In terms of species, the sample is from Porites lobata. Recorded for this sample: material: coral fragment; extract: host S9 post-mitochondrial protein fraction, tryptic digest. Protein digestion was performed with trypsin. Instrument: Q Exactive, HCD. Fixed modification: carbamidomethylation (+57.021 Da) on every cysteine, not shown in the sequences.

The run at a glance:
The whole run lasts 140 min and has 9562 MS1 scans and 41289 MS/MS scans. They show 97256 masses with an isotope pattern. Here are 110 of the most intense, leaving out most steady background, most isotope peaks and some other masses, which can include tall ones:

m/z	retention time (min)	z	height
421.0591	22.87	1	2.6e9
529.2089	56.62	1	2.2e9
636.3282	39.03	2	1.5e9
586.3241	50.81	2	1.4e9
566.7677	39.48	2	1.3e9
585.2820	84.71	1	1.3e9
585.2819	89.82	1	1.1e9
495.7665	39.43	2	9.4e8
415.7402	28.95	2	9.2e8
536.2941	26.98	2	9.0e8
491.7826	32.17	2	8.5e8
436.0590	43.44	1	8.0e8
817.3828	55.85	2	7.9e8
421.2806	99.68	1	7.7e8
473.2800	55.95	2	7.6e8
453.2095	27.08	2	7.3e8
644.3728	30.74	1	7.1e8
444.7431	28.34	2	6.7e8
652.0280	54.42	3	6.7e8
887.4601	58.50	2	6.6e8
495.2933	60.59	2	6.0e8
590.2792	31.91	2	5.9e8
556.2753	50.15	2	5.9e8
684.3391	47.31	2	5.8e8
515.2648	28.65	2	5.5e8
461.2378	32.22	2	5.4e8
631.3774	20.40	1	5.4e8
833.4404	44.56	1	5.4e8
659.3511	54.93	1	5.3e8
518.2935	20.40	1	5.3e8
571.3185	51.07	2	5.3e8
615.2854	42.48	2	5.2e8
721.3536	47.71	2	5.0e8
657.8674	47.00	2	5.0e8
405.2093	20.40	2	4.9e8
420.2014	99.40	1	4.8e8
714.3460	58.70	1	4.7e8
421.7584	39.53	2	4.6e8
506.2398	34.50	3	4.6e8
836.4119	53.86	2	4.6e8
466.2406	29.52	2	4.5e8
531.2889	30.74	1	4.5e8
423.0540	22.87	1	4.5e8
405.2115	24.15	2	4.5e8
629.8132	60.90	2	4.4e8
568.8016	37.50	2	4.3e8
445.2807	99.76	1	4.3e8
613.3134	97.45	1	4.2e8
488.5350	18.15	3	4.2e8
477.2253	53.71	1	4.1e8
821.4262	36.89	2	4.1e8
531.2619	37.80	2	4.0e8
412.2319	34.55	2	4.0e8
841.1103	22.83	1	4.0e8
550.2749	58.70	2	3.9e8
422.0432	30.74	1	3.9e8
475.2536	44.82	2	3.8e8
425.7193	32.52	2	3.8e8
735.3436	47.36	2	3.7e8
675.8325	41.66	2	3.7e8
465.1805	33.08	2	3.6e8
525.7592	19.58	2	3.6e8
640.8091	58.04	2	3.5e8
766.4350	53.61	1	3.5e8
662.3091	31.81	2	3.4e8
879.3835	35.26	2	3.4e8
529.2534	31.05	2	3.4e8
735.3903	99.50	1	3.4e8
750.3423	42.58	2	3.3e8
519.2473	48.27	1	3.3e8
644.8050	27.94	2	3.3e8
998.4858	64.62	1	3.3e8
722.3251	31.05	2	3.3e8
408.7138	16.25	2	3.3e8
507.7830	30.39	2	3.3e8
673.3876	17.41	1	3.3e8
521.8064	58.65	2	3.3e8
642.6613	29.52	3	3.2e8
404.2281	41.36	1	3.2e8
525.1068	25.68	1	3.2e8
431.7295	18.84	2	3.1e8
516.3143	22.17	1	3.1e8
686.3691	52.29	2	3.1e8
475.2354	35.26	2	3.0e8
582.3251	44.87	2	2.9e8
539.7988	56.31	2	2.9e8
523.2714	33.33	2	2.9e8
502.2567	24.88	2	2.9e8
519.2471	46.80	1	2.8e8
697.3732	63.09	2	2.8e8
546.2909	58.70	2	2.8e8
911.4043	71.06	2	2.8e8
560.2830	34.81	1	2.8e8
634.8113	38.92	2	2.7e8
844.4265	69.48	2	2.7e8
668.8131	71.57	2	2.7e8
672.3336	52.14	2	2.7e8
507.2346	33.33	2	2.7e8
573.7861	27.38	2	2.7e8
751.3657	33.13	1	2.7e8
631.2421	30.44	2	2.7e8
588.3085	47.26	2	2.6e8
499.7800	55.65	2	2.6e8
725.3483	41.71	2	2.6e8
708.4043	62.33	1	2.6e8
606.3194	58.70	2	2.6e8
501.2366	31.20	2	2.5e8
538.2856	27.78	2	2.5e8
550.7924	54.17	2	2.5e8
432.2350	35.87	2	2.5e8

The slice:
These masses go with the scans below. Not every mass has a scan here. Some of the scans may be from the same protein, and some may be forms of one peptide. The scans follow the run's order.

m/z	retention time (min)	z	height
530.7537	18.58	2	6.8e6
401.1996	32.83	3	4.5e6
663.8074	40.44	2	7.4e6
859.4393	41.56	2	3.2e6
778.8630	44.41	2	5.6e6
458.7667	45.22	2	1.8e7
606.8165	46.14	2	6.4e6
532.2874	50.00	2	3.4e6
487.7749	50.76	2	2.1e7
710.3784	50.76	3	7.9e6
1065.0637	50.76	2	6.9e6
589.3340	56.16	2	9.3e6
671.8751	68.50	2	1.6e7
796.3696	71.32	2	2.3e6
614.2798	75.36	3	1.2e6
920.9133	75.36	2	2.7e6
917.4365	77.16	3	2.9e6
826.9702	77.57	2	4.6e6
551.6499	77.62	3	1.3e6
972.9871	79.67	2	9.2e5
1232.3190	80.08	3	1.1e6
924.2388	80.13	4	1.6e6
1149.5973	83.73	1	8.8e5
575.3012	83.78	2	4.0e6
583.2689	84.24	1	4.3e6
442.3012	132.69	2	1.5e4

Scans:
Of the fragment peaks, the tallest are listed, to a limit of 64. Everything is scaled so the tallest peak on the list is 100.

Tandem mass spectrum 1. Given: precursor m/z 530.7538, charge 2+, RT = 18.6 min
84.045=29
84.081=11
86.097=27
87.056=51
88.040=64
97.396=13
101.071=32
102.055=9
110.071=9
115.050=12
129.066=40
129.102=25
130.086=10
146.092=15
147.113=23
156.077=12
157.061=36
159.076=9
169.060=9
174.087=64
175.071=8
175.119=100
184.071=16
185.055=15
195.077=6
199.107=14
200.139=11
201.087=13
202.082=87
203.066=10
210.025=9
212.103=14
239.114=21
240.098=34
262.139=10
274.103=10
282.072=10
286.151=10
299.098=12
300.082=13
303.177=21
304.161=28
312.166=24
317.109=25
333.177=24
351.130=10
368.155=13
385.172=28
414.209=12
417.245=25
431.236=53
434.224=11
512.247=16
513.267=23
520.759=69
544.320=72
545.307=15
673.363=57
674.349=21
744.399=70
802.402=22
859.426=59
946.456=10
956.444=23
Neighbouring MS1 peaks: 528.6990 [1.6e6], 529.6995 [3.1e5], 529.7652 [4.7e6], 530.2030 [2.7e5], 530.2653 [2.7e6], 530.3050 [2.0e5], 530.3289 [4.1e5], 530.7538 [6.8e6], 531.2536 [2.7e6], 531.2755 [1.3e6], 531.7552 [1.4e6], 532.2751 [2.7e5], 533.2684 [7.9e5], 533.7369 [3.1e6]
Assignment: NSDAEIQQR (99%)
From: AP-2 complex subunit alpha (PLOB_00011031, A0ABN8QZ18)
Annotation: 84.045 [Imm-E-H2O]; 86.097 [Imm-L/I]; 87.056 [a1]; 88.040 [Imm-D]; 101.071 [Imm-Q]; 102.055 [Imm-E]; 174.087 [a2]; 175.071 [int(SD-CO)]; 175.119 [y1]; 184.071 [b2-H2O]; 185.055 [b2-NH3]; 201.087 [int(AE)]; 202.082 [b2]; 203.066 [int(SD)]; 274.103 [int(SDA)]; 286.151 [y2-NH3]; 299.098 [b3-H2O]; 300.082 [b3-NH3]; 303.177 [y2]; 317.109 [b3]; 414.209 [y3-NH3]; 431.236 [y3]; 544.320 [y4]; 673.363 [y5]; 744.399 [y6]; 859.426 [y7]; 946.456 [y8]

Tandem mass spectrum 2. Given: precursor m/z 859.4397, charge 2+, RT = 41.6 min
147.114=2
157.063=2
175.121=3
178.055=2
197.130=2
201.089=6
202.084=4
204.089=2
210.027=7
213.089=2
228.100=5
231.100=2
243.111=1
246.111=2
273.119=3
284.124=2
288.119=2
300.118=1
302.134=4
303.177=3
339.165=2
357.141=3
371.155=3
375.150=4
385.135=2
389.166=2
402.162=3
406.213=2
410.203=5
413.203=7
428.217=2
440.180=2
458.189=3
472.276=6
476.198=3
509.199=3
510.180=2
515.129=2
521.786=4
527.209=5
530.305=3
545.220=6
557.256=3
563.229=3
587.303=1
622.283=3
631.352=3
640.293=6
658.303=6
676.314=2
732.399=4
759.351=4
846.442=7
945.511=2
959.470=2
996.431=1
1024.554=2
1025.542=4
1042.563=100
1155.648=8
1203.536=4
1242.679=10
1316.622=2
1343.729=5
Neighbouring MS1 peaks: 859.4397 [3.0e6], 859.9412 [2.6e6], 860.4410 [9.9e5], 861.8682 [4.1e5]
Assignment: SSAETSLPVNTTGAVQR (99%)
From: AP complex subunit beta (PLOB_00027800, A0ABN8NTD1)
Annotation: 157.063 [b2-H2O]; 175.121 [y1]; 197.130 [int(PV)]; 201.089 [int(AE)]; 213.089 [int(ET-H2O)]; 228.100 [b3-H2O]; 231.100 [int(ET)]; 246.111 [b3]; 284.124 [int(AET-H2O)]; 288.119 [int(SAE)]; 302.134 [int(AET)]; 303.177 [y2]; 357.141 [b4-H2O]; 375.150 [b4]; 389.166 [int(SAET)]; 458.189 [b5-H2O]; 476.198 [b5]; 521.786 [y10 2+]; 530.305 [y5]; 545.220 [b6-H2O]; 563.229 [b6]; 631.352 [y6]; 658.303 [b7-H2O]; 676.314 [b7]; 732.399 [y7]; 846.442 [y8]; 945.511 [y9]; 1024.554 [y10-H2O]; 1025.542 [y10-NH3]; 1042.563 [y10]; 1155.648 [y11]; 1242.679 [y12]; 1316.622 [b14]; 1343.729 [y13]

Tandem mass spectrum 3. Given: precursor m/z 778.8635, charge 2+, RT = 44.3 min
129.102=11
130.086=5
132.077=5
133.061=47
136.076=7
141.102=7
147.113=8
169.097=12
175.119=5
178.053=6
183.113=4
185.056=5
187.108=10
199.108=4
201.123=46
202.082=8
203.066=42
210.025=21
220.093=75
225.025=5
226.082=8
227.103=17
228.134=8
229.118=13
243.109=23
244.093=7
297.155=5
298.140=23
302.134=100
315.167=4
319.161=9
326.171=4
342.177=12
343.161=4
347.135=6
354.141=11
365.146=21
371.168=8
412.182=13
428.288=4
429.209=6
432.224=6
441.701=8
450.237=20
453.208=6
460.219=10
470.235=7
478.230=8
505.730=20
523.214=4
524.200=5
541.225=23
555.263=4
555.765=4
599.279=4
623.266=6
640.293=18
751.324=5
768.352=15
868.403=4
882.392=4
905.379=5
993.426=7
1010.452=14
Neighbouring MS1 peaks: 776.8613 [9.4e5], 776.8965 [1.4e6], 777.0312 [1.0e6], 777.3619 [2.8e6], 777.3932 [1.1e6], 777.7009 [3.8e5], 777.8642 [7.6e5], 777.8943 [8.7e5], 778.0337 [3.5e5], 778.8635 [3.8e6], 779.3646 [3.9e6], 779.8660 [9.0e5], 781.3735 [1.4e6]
Assignment: DIPAENEVQNQVSN (99%)
From: AP complex subunit beta (PLOB_00027800, A0ABN8NTD1)
Annotation: 133.061 [y1]; 141.102 [int(PA-CO)]; 169.097 [int(PA)]; 187.108 [int(VS)]; 201.123 [a2]; 202.082 [y2-H2O]; 203.066 [y2-NH3]; 220.093 [y2]; 226.082 [int(EN-H2O)]; 228.134 [int(VQ)]; 229.118 [b2]; 243.109 [int(QN)]; 244.093 [int(EN)]; 297.155 [int(QVS-H2O)]; 298.140 [int(PAE)]; 302.134 [y3-NH3]; 315.167 [int(QVS)]; 319.161 [y3]; 326.171 [b3]; 342.177 [int(VQN)]; 343.161 [int(NEV)]; 371.168 [int(QNQ)]; 412.182 [int(PAEN)]; 429.209 [y4-H2O]; 470.235 [int(VQNQ)]; 541.225 [int(PAENE)]; 623.266 [b6-NH3]; 640.293 [b6]; 751.324 [b7-H2O]; 868.403 [b8]

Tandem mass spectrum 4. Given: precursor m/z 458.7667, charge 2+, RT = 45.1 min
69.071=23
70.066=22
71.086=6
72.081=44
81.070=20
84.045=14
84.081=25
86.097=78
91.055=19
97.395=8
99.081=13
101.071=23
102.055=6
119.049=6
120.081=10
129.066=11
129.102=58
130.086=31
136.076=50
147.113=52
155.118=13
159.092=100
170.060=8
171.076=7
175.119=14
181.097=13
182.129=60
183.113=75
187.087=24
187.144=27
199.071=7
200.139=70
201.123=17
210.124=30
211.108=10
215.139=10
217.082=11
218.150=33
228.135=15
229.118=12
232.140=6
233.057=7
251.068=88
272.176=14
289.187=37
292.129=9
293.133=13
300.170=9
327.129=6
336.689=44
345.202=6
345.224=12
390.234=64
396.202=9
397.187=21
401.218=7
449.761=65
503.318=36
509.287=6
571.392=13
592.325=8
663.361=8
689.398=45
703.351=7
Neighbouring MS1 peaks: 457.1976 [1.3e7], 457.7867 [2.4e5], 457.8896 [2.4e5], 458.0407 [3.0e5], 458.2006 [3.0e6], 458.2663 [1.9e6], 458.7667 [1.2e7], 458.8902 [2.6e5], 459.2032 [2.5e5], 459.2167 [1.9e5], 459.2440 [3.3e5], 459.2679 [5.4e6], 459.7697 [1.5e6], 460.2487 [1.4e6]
Assignment: QVWLTAAK (99%)
From: AP complex subunit beta (PLOB_00027800, A0ABN8NTD1)
Annotation: 72.081 [Imm-V]; 84.045 [Imm-Q-NH3]; 84.081 [Imm-K-NH3]; 86.097 [Imm-L/I]; 101.071 [a1]; 129.102 [y1-H2O]; 130.086 [y1-NH3]; 147.113 [y1]; 159.092 [Imm-W]; 187.144 [int(LT-CO)]; 200.139 [a2]; 201.123 [y2-NH3]; 210.124 [b2-H2O]; 211.108 [b2-NH3]; 215.139 [int(LT)]; 218.150 [y2]; 228.135 [b2]; 272.176 [int(WL-CO)]; 289.187 [y3]; 300.170 [int(WL)]; 336.689 [y6-NH3 2+]; 345.202 [y6 2+]; 390.234 [y4]; 396.202 [b3-H2O]; 397.187 [b3-NH3]; 401.218 [int(WLT)]; 449.761 [prec-H2O 2+]; 503.318 [y5]; 509.287 [b4-H2O]; 689.398 [y6]

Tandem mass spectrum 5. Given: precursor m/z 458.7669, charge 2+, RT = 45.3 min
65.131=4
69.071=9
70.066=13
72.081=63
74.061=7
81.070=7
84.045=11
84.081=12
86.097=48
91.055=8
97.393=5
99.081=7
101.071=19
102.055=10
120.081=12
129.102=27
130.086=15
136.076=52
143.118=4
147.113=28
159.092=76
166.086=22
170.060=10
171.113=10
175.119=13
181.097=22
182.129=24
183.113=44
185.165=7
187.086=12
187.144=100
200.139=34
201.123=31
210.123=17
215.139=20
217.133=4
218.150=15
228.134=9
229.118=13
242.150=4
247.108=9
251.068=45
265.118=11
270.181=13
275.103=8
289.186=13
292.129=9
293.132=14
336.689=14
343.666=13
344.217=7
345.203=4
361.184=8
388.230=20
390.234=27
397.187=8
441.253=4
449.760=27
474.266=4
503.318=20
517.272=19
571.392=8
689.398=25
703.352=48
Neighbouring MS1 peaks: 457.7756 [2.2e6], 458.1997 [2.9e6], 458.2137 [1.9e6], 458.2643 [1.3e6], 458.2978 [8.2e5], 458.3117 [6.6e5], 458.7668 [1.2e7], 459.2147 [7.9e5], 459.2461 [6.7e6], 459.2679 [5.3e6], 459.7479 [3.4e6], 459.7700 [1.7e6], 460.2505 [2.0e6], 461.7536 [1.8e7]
Same precursor as scan 4 and at about the same time. Recurring here: that scan's b2, y1, y2, y3, y4, y5, y6 and y6 2+.
Assignment: QVWLTAAK (99%)
From: AP complex subunit beta (PLOB_00027800, A0ABN8NTD1)
Annotation: 72.081 [Imm-V]; 74.061 [Imm-T]; 84.045 [Imm-Q-NH3]; 84.081 [Imm-K-NH3]; 86.097 [Imm-L/I]; 101.071 [a1]; 129.102 [y1-H2O]; 130.086 [y1-NH3]; 147.113 [y1]; 159.092 [Imm-W]; 187.144 [int(LT-CO)]; 200.139 [a2]; 201.123 [y2-NH3]; 210.123 [b2-H2O]; 215.139 [int(LT)]; 218.150 [y2]; 228.134 [b2]; 289.186 [y3]; 336.689 [y6-NH3 2+]; 345.203 [y6 2+]; 390.234 [y4]; 397.187 [b3-NH3]; 449.760 [prec-H2O 2+]; 503.318 [y5]; 689.398 [y6]

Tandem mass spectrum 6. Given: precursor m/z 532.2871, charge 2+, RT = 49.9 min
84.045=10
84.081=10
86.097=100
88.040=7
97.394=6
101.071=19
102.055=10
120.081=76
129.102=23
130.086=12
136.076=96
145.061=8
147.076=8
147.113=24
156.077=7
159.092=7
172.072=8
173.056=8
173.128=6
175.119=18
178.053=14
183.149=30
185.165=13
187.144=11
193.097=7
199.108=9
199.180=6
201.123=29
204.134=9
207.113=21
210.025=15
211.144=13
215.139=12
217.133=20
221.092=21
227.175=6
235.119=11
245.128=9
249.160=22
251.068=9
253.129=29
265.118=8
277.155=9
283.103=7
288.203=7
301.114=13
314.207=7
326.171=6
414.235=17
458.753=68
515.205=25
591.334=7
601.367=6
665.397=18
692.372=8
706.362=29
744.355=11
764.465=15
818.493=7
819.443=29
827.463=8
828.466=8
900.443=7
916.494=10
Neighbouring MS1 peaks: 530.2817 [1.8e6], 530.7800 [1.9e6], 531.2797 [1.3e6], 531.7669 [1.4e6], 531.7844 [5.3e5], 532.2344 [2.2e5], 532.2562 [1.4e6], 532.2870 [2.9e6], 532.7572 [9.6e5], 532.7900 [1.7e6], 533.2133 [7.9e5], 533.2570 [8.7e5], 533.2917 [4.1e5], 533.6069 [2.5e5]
Assignment: FPIDTETIK (99%)
From: AP-2 complex subunit alpha (PLOB_00011031, A0ABN8QZ18)
Annotation: 84.045 [Imm-E-H2O]; 84.081 [Imm-K-NH3]; 86.097 [Imm-L/I]; 88.040 [Imm-D]; 102.055 [Imm-E]; 120.081 [Imm-F]; 129.102 [y1-H2O]; 130.086 [y1-NH3]; 147.113 [y1]; 217.133 [a2]; 245.128 [b2]; 326.171 [int(PID)]; 458.753 [y8 2+]; 591.334 [y5]; 706.362 [y6]; 819.443 [y7]; 916.494 [y8]

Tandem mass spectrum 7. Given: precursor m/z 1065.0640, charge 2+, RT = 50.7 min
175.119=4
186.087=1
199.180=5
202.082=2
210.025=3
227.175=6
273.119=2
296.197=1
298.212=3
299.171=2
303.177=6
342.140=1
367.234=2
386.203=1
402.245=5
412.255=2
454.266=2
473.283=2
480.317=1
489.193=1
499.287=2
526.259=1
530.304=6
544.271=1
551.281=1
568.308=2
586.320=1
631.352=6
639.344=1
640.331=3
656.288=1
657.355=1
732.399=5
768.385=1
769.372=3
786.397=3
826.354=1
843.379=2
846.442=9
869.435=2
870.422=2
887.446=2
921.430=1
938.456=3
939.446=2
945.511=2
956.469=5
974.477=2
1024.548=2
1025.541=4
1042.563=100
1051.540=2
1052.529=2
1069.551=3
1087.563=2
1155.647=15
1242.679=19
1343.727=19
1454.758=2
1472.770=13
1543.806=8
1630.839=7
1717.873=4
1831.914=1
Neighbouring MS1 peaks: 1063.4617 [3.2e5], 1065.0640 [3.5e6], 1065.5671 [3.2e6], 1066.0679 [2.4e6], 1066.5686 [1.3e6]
Compared with scan 2, this peptide measures about 411.25 Da heavier. The peaks in common include that scan's y6, y7, y8, y9, y10, y11, y12 and y13. Moved by the same mass: scan 2's b3 to 657.355 (b7 here), b4 to 786.397 (b8 here), b5 to 887.446 (b9 here), b6 to 974.477 (b10 here), b7 to 1087.563 (b11 here).
Assignment: LLANSSAETSLPVNTTGAVQR (99%)
From: AP complex subunit beta (PLOB_00027800, A0ABN8NTD1)
Annotation: 175.119 [y1]; 186.087 [int(AN)]; 199.180 [a2]; 202.082 [int(NS)]; 227.175 [b2]; 273.119 [int(ANS)]; 298.212 [b3]; 299.171 [int(LAN)]; 303.177 [y2]; 386.203 [int(LANS)]; 402.245 [y3]; 412.255 [b4]; 473.283 [y4]; 499.287 [b5]; 530.304 [y5]; 568.308 [b6-H2O]; 586.320 [b6]; 631.352 [y6]; 639.344 [b7-H2O]; 640.331 [b7-NH3]; 657.355 [b7]; 732.399 [y7]; 768.385 [b8-H2O]; 769.372 [b8-NH3]; 786.397 [b8]; 846.442 [y8]; 869.435 [b9-H2O]; 870.422 [b9-NH3]; 887.446 [b9]; 945.511 [y9]; 956.469 [b10-H2O]; 974.477 [b10]; 1024.548 [y10-H2O]; 1025.541 [y10-NH3]; 1042.563 [y10]; 1069.551 [b11-H2O]; 1087.563 [b11]; 1155.647 [y11]; 1242.679 [y12]; 1343.727 [y13]; 1454.758 [y14-H2O]; 1472.770 [y14]; 1543.806 [y15]; 1630.839 [y16]; 1717.873 [y17]; 1831.914 [y18]

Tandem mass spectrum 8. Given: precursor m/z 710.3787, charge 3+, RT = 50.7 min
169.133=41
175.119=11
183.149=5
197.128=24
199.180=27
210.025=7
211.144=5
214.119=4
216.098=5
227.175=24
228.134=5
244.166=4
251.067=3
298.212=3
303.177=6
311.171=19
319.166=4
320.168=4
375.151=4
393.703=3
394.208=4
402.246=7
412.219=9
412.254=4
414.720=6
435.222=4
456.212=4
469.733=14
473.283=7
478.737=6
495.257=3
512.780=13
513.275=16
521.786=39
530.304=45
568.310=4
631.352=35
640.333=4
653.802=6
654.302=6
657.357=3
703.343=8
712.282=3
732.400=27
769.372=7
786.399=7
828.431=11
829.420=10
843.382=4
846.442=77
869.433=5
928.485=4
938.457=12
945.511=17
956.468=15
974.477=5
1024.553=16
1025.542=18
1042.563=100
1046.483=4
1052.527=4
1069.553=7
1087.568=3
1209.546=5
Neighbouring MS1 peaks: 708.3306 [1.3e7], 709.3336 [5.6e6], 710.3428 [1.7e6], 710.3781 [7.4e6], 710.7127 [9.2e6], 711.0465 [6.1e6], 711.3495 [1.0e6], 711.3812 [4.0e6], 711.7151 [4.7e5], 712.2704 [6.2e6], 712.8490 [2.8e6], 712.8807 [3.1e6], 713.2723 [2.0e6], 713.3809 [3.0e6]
Same neutral mass as scan 7, in a different charge state and at about the same time. Shared peaks include that scan's y3, y4, y5, y6, y7, y8, y9 and y10.
Assignment: LLANSSAETSLPVNTTGAVQR (99%)
From: AP complex subunit beta (PLOB_00027800, A0ABN8NTD1)
Annotation: 169.133 [int(PV-CO)]; 175.119 [y1]; 183.149 [int(LP-CO)]; 197.128 [int(PV)]; 199.180 [a2]; 211.144 [int(LP)]; 214.119 [int(VN)]; 216.098 [int(NT)]; 227.175 [b2]; 228.134 [int(VQ)]; 298.212 [b3]; 303.177 [y2]; 311.171 [int(PVN)]; 375.151 [int(SSAE)]; 402.246 [y3]; 412.219 [int(PVNT)]; 412.254 [b4]; 414.720 [y8-H2O 2+]; 473.283 [y4]; 512.780 [y10-H2O 2+]; 513.275 [y5-NH3]; 521.786 [y10 2+]; 530.304 [y5]; 568.310 [b6-H2O]; 631.352 [y6]; 640.333 [b7-NH3]; 657.357 [b7]; 732.400 [y7]; 769.372 [b8-NH3]; 786.399 [b8]; 828.431 [y8-H2O]; 829.420 [y8-NH3]; 846.442 [y8]; 869.433 [b9-H2O]; 928.485 [y9-NH3]; 945.511 [y9]; 956.468 [b10-H2O]; 974.477 [b10]; 1024.553 [y10-H2O]; 1025.542 [y10-NH3]; 1042.563 [y10]; 1069.553 [b11-H2O]; 1087.568 [b11]

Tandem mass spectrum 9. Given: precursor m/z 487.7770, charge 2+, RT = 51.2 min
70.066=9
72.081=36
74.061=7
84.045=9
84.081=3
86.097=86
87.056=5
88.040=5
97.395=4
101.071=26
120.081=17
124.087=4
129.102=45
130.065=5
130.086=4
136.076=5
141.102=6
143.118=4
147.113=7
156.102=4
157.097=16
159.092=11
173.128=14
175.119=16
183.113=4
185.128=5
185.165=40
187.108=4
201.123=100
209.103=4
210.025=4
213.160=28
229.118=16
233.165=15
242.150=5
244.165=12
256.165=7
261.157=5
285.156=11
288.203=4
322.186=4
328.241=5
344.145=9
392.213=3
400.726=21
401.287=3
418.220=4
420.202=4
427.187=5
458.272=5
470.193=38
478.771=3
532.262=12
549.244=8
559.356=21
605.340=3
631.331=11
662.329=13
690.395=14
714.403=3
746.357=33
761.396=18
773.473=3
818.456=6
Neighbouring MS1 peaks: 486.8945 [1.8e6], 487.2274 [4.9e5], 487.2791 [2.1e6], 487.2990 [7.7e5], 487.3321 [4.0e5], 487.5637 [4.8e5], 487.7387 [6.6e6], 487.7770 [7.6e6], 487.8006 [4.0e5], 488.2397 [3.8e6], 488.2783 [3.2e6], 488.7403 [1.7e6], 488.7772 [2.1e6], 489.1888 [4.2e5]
Assignment: GVQMGTLLR (99%)
From: AP-2 complex subunit alpha (PLOB_00011031, A0ABN8QZ18)
Annotation: 72.081 [Imm-V]; 74.061 [Imm-T]; 84.045 [Imm-Q-NH3]; 86.097 [Imm-L/I]; 101.071 [Imm-Q]; 129.102 [a2]; 157.097 [b2]; 175.119 [y1]; 285.156 [b3]; 288.203 [y2]; 400.726 [y7-H2O 2+]; 401.287 [y3]; 478.771 [prec-H2O 2+]; 559.356 [y5]; 690.395 [y6]; 818.456 [y7]

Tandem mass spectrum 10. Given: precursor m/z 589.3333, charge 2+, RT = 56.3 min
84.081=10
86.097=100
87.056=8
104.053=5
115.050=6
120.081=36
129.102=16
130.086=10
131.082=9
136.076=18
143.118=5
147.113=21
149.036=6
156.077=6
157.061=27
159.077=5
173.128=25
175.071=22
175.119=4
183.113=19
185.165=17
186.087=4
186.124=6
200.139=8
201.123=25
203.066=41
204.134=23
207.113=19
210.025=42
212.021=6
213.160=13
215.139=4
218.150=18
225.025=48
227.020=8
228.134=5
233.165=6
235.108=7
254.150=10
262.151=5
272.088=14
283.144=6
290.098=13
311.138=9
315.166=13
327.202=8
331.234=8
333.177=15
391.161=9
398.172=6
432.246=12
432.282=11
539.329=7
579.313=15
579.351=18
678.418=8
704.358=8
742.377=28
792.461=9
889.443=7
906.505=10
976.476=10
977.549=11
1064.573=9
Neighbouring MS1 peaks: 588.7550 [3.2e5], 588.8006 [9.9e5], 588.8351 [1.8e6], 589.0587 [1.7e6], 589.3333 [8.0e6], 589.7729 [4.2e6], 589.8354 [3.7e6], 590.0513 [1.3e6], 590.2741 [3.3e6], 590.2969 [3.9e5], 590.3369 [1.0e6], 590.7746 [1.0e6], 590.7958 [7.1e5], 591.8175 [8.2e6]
Assignment: LSANNVFTIAK (99%)
From: AP complex subunit beta (PLOB_00027800, A0ABN8NTD1)
Annotation: 84.081 [Imm-K-NH3]; 86.097 [Imm-L/I]; 87.056 [Imm-N]; 120.081 [Imm-F]; 129.102 [y1-H2O]; 130.086 [y1-NH3]; 147.113 [y1]; 173.128 [a2]; 183.113 [b2-H2O]; 200.139 [y2-H2O]; 201.123 [b2]; 218.150 [y2]; 254.150 [b3-H2O]; 331.234 [y3]; 432.282 [y4]; 579.351 [y5]; 678.418 [y6]; 792.461 [y7]; 906.505 [y8]; 977.549 [y9]; 1064.573 [y10]

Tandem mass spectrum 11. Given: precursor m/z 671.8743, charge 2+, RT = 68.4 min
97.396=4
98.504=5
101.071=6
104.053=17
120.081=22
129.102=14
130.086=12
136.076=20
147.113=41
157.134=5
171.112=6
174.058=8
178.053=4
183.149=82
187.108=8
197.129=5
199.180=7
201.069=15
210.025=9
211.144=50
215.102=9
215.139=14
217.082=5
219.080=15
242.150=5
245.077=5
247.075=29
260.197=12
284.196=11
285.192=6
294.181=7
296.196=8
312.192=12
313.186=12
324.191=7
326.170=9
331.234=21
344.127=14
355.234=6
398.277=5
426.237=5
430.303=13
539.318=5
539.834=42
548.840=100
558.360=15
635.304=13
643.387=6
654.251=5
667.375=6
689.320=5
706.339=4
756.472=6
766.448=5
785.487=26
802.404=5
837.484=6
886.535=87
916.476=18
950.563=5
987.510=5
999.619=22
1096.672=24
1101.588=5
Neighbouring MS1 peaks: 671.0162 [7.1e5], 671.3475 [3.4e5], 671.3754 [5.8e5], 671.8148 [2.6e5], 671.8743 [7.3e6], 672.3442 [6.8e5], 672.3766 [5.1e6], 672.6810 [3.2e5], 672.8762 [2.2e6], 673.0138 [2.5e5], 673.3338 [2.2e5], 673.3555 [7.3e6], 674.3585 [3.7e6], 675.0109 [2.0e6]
Assignment: MDPLTNLQVAIK (99%)
From: AP complex subunit beta (PLOB_00027800, A0ABN8NTD1)
Annotation: 101.071 [Imm-Q]; 104.053 [Imm-M]; 129.102 [y1-H2O]; 130.086 [y1-NH3]; 147.113 [y1]; 171.112 [int(VA)]; 183.149 [int(PL-CO)]; 197.129 [int(LT-H2O)]; 211.144 [int(PL)]; 215.139 [int(LT)]; 219.080 [a2]; 242.150 [int(LQ)]; 247.075 [b2]; 260.197 [y2]; 284.196 [int(VAI)]; 294.181 [int(PLT-H2O)]; 312.192 [int(PLT)]; 326.170 [int(DPL)]; 331.234 [y3]; 344.127 [b3]; 426.237 [int(PLTN)]; 430.303 [y4]; 539.318 [int(PLTNL)]; 539.834 [y10-H2O 2+]; 548.840 [y10 2+]; 558.360 [y5]; 667.375 [int(PLTNLQ)]; 785.487 [y7]; 886.535 [y8]; 999.619 [y9]; 1096.672 [y10]

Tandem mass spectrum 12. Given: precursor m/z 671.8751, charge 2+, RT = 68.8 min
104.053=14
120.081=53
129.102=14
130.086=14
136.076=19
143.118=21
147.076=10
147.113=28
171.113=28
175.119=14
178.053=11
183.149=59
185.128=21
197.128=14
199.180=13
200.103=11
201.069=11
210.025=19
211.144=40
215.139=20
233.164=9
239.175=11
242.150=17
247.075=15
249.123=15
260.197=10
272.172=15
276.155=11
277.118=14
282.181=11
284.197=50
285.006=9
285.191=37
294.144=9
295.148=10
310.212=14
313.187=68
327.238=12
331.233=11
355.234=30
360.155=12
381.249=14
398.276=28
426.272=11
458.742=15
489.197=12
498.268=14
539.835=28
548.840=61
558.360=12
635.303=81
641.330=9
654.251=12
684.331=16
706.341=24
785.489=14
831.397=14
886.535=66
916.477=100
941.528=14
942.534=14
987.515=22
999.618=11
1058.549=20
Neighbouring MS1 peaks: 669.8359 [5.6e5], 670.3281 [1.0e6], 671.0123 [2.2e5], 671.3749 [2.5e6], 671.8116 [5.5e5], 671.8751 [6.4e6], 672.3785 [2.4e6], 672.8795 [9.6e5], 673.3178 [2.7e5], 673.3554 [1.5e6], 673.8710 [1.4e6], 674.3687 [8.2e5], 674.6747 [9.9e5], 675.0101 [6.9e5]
Same precursor as scan 11 and at about the same time. Recurring here: scan 11's y1, y2, y3, y5, y7, y8, y9 and y10 2+.
Assignment: MDPLTNLQVAIK (99%)
From: AP complex subunit beta (PLOB_00027800, A0ABN8NTD1)
Annotation: 104.053 [Imm-M]; 129.102 [y1-H2O]; 130.086 [y1-NH3]; 147.113 [y1]; 247.075 [b2]; 260.197 [y2]; 331.233 [y3]; 539.835 [y10-H2O 2+]; 548.840 [y10 2+]; 558.360 [y5]; 785.489 [y7]; 886.535 [y8]; 999.618 [y9]

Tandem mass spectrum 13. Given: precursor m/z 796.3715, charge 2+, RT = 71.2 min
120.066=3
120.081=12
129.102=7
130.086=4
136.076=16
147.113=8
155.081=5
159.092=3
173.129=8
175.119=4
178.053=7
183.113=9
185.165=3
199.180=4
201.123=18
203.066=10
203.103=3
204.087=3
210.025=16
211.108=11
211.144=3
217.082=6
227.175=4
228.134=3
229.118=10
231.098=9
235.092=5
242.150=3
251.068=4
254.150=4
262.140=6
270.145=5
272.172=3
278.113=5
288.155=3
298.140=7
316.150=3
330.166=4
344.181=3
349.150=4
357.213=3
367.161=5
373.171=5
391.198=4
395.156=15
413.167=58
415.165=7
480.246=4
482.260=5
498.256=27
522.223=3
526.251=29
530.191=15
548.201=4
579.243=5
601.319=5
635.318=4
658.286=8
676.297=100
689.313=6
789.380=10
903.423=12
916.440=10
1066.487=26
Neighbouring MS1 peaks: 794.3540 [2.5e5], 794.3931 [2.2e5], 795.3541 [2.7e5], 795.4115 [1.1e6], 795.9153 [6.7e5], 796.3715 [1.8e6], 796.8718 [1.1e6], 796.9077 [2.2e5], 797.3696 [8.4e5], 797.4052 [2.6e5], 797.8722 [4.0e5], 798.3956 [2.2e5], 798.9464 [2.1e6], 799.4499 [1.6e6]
Assignment: unidentified

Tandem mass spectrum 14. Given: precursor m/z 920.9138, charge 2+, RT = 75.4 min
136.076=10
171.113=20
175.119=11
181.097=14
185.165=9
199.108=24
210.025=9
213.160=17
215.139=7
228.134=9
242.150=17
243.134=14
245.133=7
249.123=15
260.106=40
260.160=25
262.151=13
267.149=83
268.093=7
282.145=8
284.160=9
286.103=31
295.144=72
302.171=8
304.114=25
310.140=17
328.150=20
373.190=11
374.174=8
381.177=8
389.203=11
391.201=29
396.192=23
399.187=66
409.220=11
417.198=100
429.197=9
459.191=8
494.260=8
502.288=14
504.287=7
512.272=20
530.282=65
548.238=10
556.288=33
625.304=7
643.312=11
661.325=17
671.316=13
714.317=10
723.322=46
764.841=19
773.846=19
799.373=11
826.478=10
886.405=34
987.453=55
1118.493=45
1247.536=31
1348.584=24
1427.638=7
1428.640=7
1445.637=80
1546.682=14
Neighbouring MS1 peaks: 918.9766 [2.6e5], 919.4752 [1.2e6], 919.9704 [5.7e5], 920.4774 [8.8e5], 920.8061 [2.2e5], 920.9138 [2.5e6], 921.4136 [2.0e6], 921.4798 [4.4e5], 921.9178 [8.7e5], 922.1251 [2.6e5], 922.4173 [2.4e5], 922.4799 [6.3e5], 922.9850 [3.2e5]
Assignment: FFTPTEMTSQDFFSR (99%)
From: AP-2 complex subunit alpha (PLOB_00011031, A0ABN8QZ18)
Annotation: 171.113 [int(TP-CO)]; 175.119 [y1]; 181.097 [int(TP-H2O)]; 199.108 [int(TP)]; 249.123 [int(FT)]; 262.151 [y2]; 267.149 [a2]; 295.144 [b2]; 310.140 [int(PTE-H2O)]; 328.150 [int(PTE)]; 396.192 [b3]; 409.220 [y3]; 429.197 [int(TPTE)]; 459.191 [int(PTEM)]; 556.288 [y4]; 671.316 [y5]; 714.317 [y12-H2O 2+]; 764.841 [y13-H2O 2+]; 773.846 [y13 2+]; 799.373 [y6]; 886.405 [y7]; 987.453 [y8]; 1118.493 [y9]; 1247.536 [y10]; 1348.584 [y11]; 1427.638 [y12-H2O]; 1428.640 [y12-H2O isotope]; 1445.637 [y12]; 1546.682 [y13]

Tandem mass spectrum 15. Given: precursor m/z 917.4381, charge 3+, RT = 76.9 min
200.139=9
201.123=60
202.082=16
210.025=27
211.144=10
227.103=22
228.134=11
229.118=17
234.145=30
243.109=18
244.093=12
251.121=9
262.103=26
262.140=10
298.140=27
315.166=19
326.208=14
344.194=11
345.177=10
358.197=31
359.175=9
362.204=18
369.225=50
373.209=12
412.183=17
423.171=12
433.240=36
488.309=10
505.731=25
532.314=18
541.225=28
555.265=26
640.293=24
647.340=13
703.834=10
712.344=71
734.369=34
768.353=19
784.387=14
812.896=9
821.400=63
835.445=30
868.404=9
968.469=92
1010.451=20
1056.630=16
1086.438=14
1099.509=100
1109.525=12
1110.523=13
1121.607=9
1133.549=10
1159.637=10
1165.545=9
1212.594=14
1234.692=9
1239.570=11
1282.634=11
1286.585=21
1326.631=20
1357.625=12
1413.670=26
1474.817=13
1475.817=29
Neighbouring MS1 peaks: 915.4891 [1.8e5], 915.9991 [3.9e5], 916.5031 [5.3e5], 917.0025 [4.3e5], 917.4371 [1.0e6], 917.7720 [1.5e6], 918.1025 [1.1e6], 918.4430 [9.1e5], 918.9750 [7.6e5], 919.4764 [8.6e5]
Compared with scan 3, the neutral mass is about 1193.58 Da heavier. Shared peaks include scan 3's b2, b6 and b8. Moved by the same mass: scan 3's y1 to 1326.631 (y12 here), y2 to 1413.670 (y13 here).
Assignment: DIPAENEVQNQVSNIMFSSDVAQSK (99%)
From: AP complex subunit beta (PLOB_00027800, A0ABN8NTD1)
Annotation: 200.139 [int(VQ-CO)]; 201.123 [a2]; 202.082 [int(SN)]; 211.144 [int(IP)]; 228.134 [int(VQ)]; 229.118 [b2]; 234.145 [y2]; 243.109 [int(QN)]; 244.093 [int(EN)]; 298.140 [int(PAE)]; 315.166 [y6-H2O 2+]; 344.194 [y3-H2O]; 345.177 [y3-NH3]; 359.175 [y7-NH3 2+]; 362.204 [y3]; 412.183 [int(PAEN)]; 433.240 [y4]; 532.314 [y5]; 541.225 [int(PAENE)]; 640.293 [b6]; 647.340 [y6]; 734.369 [y7]; 821.400 [y8]; 868.404 [b8]; 968.469 [y9]; 1099.509 [y10]; 1212.594 [y11]; 1326.631 [y12]; 1413.670 [y13]

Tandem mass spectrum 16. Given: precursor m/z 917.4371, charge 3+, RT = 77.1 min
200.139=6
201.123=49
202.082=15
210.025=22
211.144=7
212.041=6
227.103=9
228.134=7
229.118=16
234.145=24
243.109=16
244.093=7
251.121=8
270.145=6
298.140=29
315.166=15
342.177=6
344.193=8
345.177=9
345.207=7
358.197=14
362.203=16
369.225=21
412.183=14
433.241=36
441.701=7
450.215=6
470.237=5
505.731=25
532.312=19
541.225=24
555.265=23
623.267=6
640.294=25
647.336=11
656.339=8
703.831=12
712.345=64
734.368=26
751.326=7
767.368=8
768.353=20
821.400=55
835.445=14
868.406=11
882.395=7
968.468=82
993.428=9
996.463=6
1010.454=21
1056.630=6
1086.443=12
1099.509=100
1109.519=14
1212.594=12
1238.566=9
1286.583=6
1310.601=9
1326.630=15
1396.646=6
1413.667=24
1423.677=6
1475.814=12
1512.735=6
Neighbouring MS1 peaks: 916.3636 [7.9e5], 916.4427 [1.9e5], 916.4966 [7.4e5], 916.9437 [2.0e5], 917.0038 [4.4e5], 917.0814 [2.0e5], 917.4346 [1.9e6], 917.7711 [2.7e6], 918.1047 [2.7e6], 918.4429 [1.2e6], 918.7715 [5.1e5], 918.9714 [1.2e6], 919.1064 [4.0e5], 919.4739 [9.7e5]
Same precursor as scan 15 and at about the same time. Recurring here: scan 15's y6, y7, y8, y9, y10, y11, y12 and y13.
Assignment: DIPAENEVQNQVSNIMFSSDVAQSK (99%)
From: AP complex subunit beta (PLOB_00027800, A0ABN8NTD1)
Annotation: 200.139 [int(VQ-CO)]; 201.123 [a2]; 202.082 [int(SN)]; 211.144 [int(IP)]; 228.134 [int(VQ)]; 229.118 [b2]; 234.145 [y2]; 243.109 [int(QN)]; 244.093 [int(EN)]; 298.140 [int(PAE)]; 315.166 [y6-H2O 2+]; 342.177 [int(VQN)]; 344.193 [y3-H2O]; 345.177 [y3-NH3]; 362.203 [y3]; 412.183 [int(PAEN)]; 433.241 [y4]; 470.237 [int(VQNQ)]; 532.312 [y5]; 541.225 [int(PAENE)]; 623.267 [b6-NH3]; 640.294 [b6]; 647.336 [y6]; 734.368 [y7]; 751.326 [b7-H2O]; 821.400 [y8]; 868.406 [b8]; 968.468 [y9]; 996.463 [b9]; 1099.509 [y10]; 1212.594 [y11]; 1238.566 [b11]; 1326.630 [y12]; 1396.646 [y13-NH3]; 1413.667 [y13]; 1512.735 [y14]

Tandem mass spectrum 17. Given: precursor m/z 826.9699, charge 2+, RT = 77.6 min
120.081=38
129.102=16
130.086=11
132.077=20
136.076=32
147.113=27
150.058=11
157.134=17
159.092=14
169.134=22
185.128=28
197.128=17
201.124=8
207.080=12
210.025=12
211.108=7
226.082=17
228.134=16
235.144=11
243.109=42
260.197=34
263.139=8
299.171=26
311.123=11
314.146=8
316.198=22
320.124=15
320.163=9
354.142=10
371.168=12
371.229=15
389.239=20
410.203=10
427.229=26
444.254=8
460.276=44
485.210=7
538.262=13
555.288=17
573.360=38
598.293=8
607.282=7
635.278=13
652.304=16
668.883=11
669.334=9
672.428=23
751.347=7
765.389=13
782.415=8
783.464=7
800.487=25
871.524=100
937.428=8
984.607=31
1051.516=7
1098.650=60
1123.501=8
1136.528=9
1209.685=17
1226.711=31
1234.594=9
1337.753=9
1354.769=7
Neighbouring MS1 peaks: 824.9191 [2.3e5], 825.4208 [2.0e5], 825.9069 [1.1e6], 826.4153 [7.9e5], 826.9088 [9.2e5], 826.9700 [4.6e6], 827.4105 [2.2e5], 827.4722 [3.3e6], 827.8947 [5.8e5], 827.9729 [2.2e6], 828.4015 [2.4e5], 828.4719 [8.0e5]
Assignment: LANQQNIAQVLAELK (99%)
From: AP complex subunit beta (PLOB_00027800, A0ABN8NTD1)
Annotation: 129.102 [y1-H2O]; 130.086 [y1-NH3]; 147.113 [y1]; 157.134 [a2]; 185.128 [b2]; 228.134 [int(NI)]; 243.109 [int(NQ)]; 260.197 [y2]; 299.171 [b3]; 314.146 [int(ANQ)]; 371.168 [int(NQQ)]; 371.229 [y3-H2O]; 389.239 [y3]; 410.203 [b4-NH3]; 427.229 [b4]; 460.276 [y4]; 485.210 [int(NQQN)]; 538.262 [b5-NH3]; 555.288 [b5]; 573.360 [y5]; 652.304 [b6-NH3]; 668.883 [y12-H2O 2+]; 669.334 [b6]; 672.428 [y6]; 765.389 [b7-NH3]; 782.415 [b7]; 783.464 [y7-NH3]; 800.487 [y7]; 871.524 [y8]; 984.607 [y9]; 1098.650 [y10]; 1209.685 [y11-NH3]; 1226.711 [y11]; 1337.753 [y12-NH3]; 1354.769 [y12]

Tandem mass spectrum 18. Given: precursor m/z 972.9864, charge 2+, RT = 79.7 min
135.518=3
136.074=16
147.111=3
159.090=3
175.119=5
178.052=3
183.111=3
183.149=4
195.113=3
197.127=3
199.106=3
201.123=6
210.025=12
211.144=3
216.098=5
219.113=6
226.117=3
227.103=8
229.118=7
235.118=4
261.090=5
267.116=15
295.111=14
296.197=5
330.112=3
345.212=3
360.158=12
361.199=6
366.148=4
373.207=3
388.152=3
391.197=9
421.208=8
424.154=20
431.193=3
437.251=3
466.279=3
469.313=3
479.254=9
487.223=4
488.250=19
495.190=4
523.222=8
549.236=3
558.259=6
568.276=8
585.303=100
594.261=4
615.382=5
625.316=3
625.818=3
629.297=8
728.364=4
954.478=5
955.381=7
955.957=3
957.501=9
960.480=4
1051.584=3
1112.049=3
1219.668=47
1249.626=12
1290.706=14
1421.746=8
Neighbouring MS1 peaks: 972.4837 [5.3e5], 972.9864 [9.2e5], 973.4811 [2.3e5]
Assignment: YMEVMAPASSYVQNLIK via the M+1 peak (99%)
From: AP complex subunit beta (PLOB_00027800, A0ABN8NTD1)
Annotation: 136.074 [Imm-Y]; 147.111 [y1]; 267.116 [a2]; 295.111 [b2]; 360.158 [int(MEV)]; 391.197 [int(YVQ)]; 424.154 [b3]; 431.193 [int(EVMA)]; 469.313 [y4-H2O]; 523.222 [b4]; 615.382 [y5]; 1051.584 [y9]; 1219.668 [y11]; 1290.706 [y12]; 1421.746 [y13]

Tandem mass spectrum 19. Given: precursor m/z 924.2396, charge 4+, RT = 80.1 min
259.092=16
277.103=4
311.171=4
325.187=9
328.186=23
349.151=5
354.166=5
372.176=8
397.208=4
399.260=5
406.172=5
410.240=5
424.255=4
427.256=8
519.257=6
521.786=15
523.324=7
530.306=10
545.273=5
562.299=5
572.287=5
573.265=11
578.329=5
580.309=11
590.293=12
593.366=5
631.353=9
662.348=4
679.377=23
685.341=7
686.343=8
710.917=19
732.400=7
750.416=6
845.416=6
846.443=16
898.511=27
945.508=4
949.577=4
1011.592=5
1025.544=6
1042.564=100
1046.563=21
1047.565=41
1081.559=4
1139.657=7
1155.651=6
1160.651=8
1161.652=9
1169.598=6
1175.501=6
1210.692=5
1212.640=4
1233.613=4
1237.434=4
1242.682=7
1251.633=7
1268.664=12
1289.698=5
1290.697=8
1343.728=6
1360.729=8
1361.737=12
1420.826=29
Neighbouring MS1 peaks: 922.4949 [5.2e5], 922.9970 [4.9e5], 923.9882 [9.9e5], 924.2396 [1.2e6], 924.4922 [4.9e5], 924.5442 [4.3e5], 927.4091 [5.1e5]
Assignment: NSFGLAPASPLNVPTPLLANSSAETSLPVNTTGAVQR via the M+2 peak (90%)
From: AP complex subunit beta (PLOB_00027800, A0ABN8NTD1)
Annotation: 311.171 [int(NVP)]; 325.187 [int(PLN)]; 349.151 [b3]; 406.172 [b4]; 424.255 [int(PLNV)]; 519.257 [b5]; 521.786 [y10 2+]; 530.306 [y5]; 562.299 [a6]; 572.287 [b6-H2O]; 573.265 [b6-NH3]; 578.329 [y11 2+]; 580.309 [int(PASPLN)]; 590.293 [b6]; 593.366 [int(PTPLLA)]; 631.353 [y6]; 732.400 [y7]; 845.416 [b9]; 846.443 [y8]; 945.508 [y9]; 1025.544 [y10-NH3]; 1042.564 [y10]; 1155.651 [y11]; 1169.598 [b12]; 1212.640 [y24 2+]; 1242.682 [y12]; 1251.633 [b13-NH3]; 1268.664 [b13]; 1343.728 [y13]

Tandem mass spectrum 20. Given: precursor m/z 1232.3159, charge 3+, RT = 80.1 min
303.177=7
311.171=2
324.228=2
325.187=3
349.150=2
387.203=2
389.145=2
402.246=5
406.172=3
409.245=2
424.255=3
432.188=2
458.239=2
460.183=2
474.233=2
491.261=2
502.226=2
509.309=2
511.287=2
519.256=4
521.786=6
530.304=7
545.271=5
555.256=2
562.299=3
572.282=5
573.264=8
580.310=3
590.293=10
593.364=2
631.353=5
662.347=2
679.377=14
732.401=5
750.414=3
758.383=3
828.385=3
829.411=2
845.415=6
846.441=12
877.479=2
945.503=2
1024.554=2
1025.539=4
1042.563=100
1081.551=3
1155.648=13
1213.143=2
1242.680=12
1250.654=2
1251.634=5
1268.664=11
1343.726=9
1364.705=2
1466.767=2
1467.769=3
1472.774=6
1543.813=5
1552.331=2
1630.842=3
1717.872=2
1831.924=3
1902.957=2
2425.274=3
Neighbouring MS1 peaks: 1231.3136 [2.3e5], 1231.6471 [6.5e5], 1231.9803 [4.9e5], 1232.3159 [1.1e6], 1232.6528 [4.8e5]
Assignment: NSFGLAPASPLNVPTPLLANSSAETSLPVNTTGAVQR via the M+3 peak (95%); else NSFGLAPASPLNVPTPLLAN[+0.9840]SSAETSLPVNTTGAVQR via the M+2 peak (5%)
From: AP complex subunit beta (PLOB_00027800, A0ABN8NTD1)
Annotation, taking the likeliest candidate: 303.177 [y2]; 311.171 [int(NVP)]; 324.228 [int(PLL)]; 325.187 [int(PLN)]; 349.150 [b3]; 389.145 [b4-NH3]; 402.246 [y3]; 406.172 [b4]; 409.245 [int(PTPL)]; 424.255 [int(PLNV)]; 491.261 [a5]; 502.226 [b5-NH3]; 509.309 [int(PLLAN)]; 519.256 [b5]; 521.786 [y10 2+]; 530.304 [y5]; 562.299 [a6]; 572.282 [b6-H2O]; 573.264 [b6-NH3]; 580.310 [int(PASPLN)]; 590.293 [b6]; 593.364 [int(PTPLLA)]; 631.353 [y6]; 732.401 [y7]; 758.383 [b8]; 828.385 [b9-NH3]; 829.411 [y8-NH3]; 845.415 [b9]; 846.441 [y8]; 945.503 [y9]; 1024.554 [y10-H2O]; 1025.539 [y10-NH3]; 1042.563 [y10]; 1155.648 [y11]; 1242.680 [y12]; 1250.654 [b13-H2O]; 1251.634 [b13-NH3]; 1268.664 [b13]; 1343.726 [y13]; 1466.767 [b15]; 1467.769 [y29 2+]; 1472.774 [y14]; 1543.813 [y15]; 1630.842 [y16]; 1717.872 [y17]; 1831.924 [y18]; 1902.957 [y19]

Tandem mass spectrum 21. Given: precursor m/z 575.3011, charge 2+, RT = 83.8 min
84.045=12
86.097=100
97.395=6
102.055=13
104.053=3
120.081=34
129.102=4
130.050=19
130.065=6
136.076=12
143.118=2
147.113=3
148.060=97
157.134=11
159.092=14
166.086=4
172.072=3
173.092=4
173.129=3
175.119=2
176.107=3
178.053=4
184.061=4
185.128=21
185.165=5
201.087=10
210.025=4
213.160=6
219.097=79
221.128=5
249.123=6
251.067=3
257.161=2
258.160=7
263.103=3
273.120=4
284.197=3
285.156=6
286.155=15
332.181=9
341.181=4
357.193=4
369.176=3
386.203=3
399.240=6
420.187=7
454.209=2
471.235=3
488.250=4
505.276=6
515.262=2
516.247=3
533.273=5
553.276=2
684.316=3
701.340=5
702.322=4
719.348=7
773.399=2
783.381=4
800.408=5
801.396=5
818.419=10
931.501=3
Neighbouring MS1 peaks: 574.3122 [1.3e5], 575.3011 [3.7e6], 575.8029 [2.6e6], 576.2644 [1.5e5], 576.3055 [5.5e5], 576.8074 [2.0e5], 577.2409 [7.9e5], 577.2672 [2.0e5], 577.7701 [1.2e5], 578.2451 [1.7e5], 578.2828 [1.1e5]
Assignment: FTNGIWVLAE (99%)
From: AP complex subunit beta (PLOB_00027800, A0ABN8NTD1)
Annotation: 84.045 [Imm-E-H2O]; 86.097 [Imm-L/I]; 102.055 [Imm-E]; 120.081 [Imm-F]; 130.050 [y1-H2O]; 148.060 [y1]; 157.134 [int(LA-CO)]; 159.092 [Imm-W]; 172.072 [int(NG)]; 185.128 [int(LA)]; 185.165 [int(VL-CO)]; 201.087 [y2-H2O]; 213.160 [int(VL)]; 219.097 [y2]; 221.128 [a2]; 249.123 [b2]; 258.160 [int(WV-CO)]; 273.120 [int(TNG)]; 284.197 [int(VLA)]; 285.156 [int(NGI)]; 286.155 [int(WV)]; 332.181 [y3]; 357.193 [int(GIW)]; 386.203 [int(TNGI)]; 399.240 [int(IWV)]; 420.187 [b4]; 471.235 [int(NGIW)]; 505.276 [a5]; 515.262 [b5-H2O]; 516.247 [b5-NH3]; 533.273 [b5]; 701.340 [b6-H2O]; 702.322 [b6-NH3]; 719.348 [b6]; 800.408 [b7-H2O]; 801.396 [b7-NH3]; 818.419 [b7]; 931.501 [b8]

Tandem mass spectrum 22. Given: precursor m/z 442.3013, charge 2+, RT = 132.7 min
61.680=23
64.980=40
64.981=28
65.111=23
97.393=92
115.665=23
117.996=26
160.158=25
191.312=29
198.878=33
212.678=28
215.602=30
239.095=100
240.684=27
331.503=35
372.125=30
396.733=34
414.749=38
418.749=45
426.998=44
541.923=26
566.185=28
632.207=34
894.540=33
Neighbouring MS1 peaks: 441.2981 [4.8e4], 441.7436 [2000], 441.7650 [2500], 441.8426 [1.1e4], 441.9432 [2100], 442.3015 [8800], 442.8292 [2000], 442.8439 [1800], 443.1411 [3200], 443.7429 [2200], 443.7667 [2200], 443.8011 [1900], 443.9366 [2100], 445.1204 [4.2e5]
Assignment: no peptide assigned

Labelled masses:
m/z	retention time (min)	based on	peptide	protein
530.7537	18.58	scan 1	NSDAEIQQR	AP-2 complex subunit alpha (A0ABN8QZ18)
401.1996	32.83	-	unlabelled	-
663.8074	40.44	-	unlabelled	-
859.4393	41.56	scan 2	SSAETSLPVNTTGAVQR	AP complex subunit beta (A0ABN8NTD1)
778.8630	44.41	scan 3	DIPAENEVQNQVSN	AP complex subunit beta (A0ABN8NTD1)
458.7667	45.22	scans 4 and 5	QVWLTAAK	AP complex subunit beta (A0ABN8NTD1)
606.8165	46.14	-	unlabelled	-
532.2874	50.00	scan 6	FPIDTETIK	AP-2 complex subunit alpha (A0ABN8QZ18)
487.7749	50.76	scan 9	GVQMGTLLR	AP-2 complex subunit alpha (A0ABN8QZ18)
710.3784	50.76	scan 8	LLANSSAETSLPVNTTGAVQR	AP complex subunit beta (A0ABN8NTD1)
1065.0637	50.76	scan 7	LLANSSAETSLPVNTTGAVQR	AP complex subunit beta (A0ABN8NTD1)
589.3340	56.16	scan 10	LSANNVFTIAK	AP complex subunit beta (A0ABN8NTD1)
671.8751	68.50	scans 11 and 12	MDPLTNLQVAIK	AP complex subunit beta (A0ABN8NTD1)
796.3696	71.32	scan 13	unlabelled	-
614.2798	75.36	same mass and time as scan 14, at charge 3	FFTPTEMTSQDFFSR	AP-2 complex subunit alpha (A0ABN8QZ18)
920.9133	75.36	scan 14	FFTPTEMTSQDFFSR	AP-2 complex subunit alpha (A0ABN8QZ18)
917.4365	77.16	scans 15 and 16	DIPAENEVQNQVSNIMFSSDVAQSK	AP complex subunit beta (A0ABN8NTD1)
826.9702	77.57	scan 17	LANQQNIAQVLAELK	AP complex subunit beta (A0ABN8NTD1)
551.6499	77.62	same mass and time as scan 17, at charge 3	LANQQNIAQVLAELK	AP complex subunit beta (A0ABN8NTD1)
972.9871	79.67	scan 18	YMEVMAPASSYVQNLIK via the M+1 peak	AP complex subunit beta (A0ABN8NTD1)
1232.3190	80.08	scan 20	NSFGLAPASPLNVPTPLLANSSAETSLPVNTTGAVQR via the M+3 peak	AP complex subunit beta (A0ABN8NTD1)
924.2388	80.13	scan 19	NSFGLAPASPLNVPTPLLANSSAETSLPVNTTGAVQR via the M+2 peak	AP complex subunit beta (A0ABN8NTD1)
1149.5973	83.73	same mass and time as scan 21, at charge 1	FTNGIWVLAE	AP complex subunit beta (A0ABN8NTD1)
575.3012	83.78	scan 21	FTNGIWVLAE	AP complex subunit beta (A0ABN8NTD1)
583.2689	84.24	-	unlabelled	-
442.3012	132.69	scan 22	unlabelled	-

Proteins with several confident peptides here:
- Scans 1, 6, 9 and 14: 4 peptides of AP-2 complex subunit alpha (PLOB_00011031, A0ABN8QZ18). These scans cover residues 570-578, 833-847, 866-874 and 905-913 of its 946 residues.
- Scans 2, 3, 4, 5, 7, 8, 10, 11, 12, 15, 16, 17, 18, 19, 20 and 21: 11 peptides of AP complex subunit beta (PLOB_00027800, A0ABN8NTD1). These scans cover residues 294-310, 373-387, 743-750, 791-839, 874-909 and 924-933 of its 968 residues.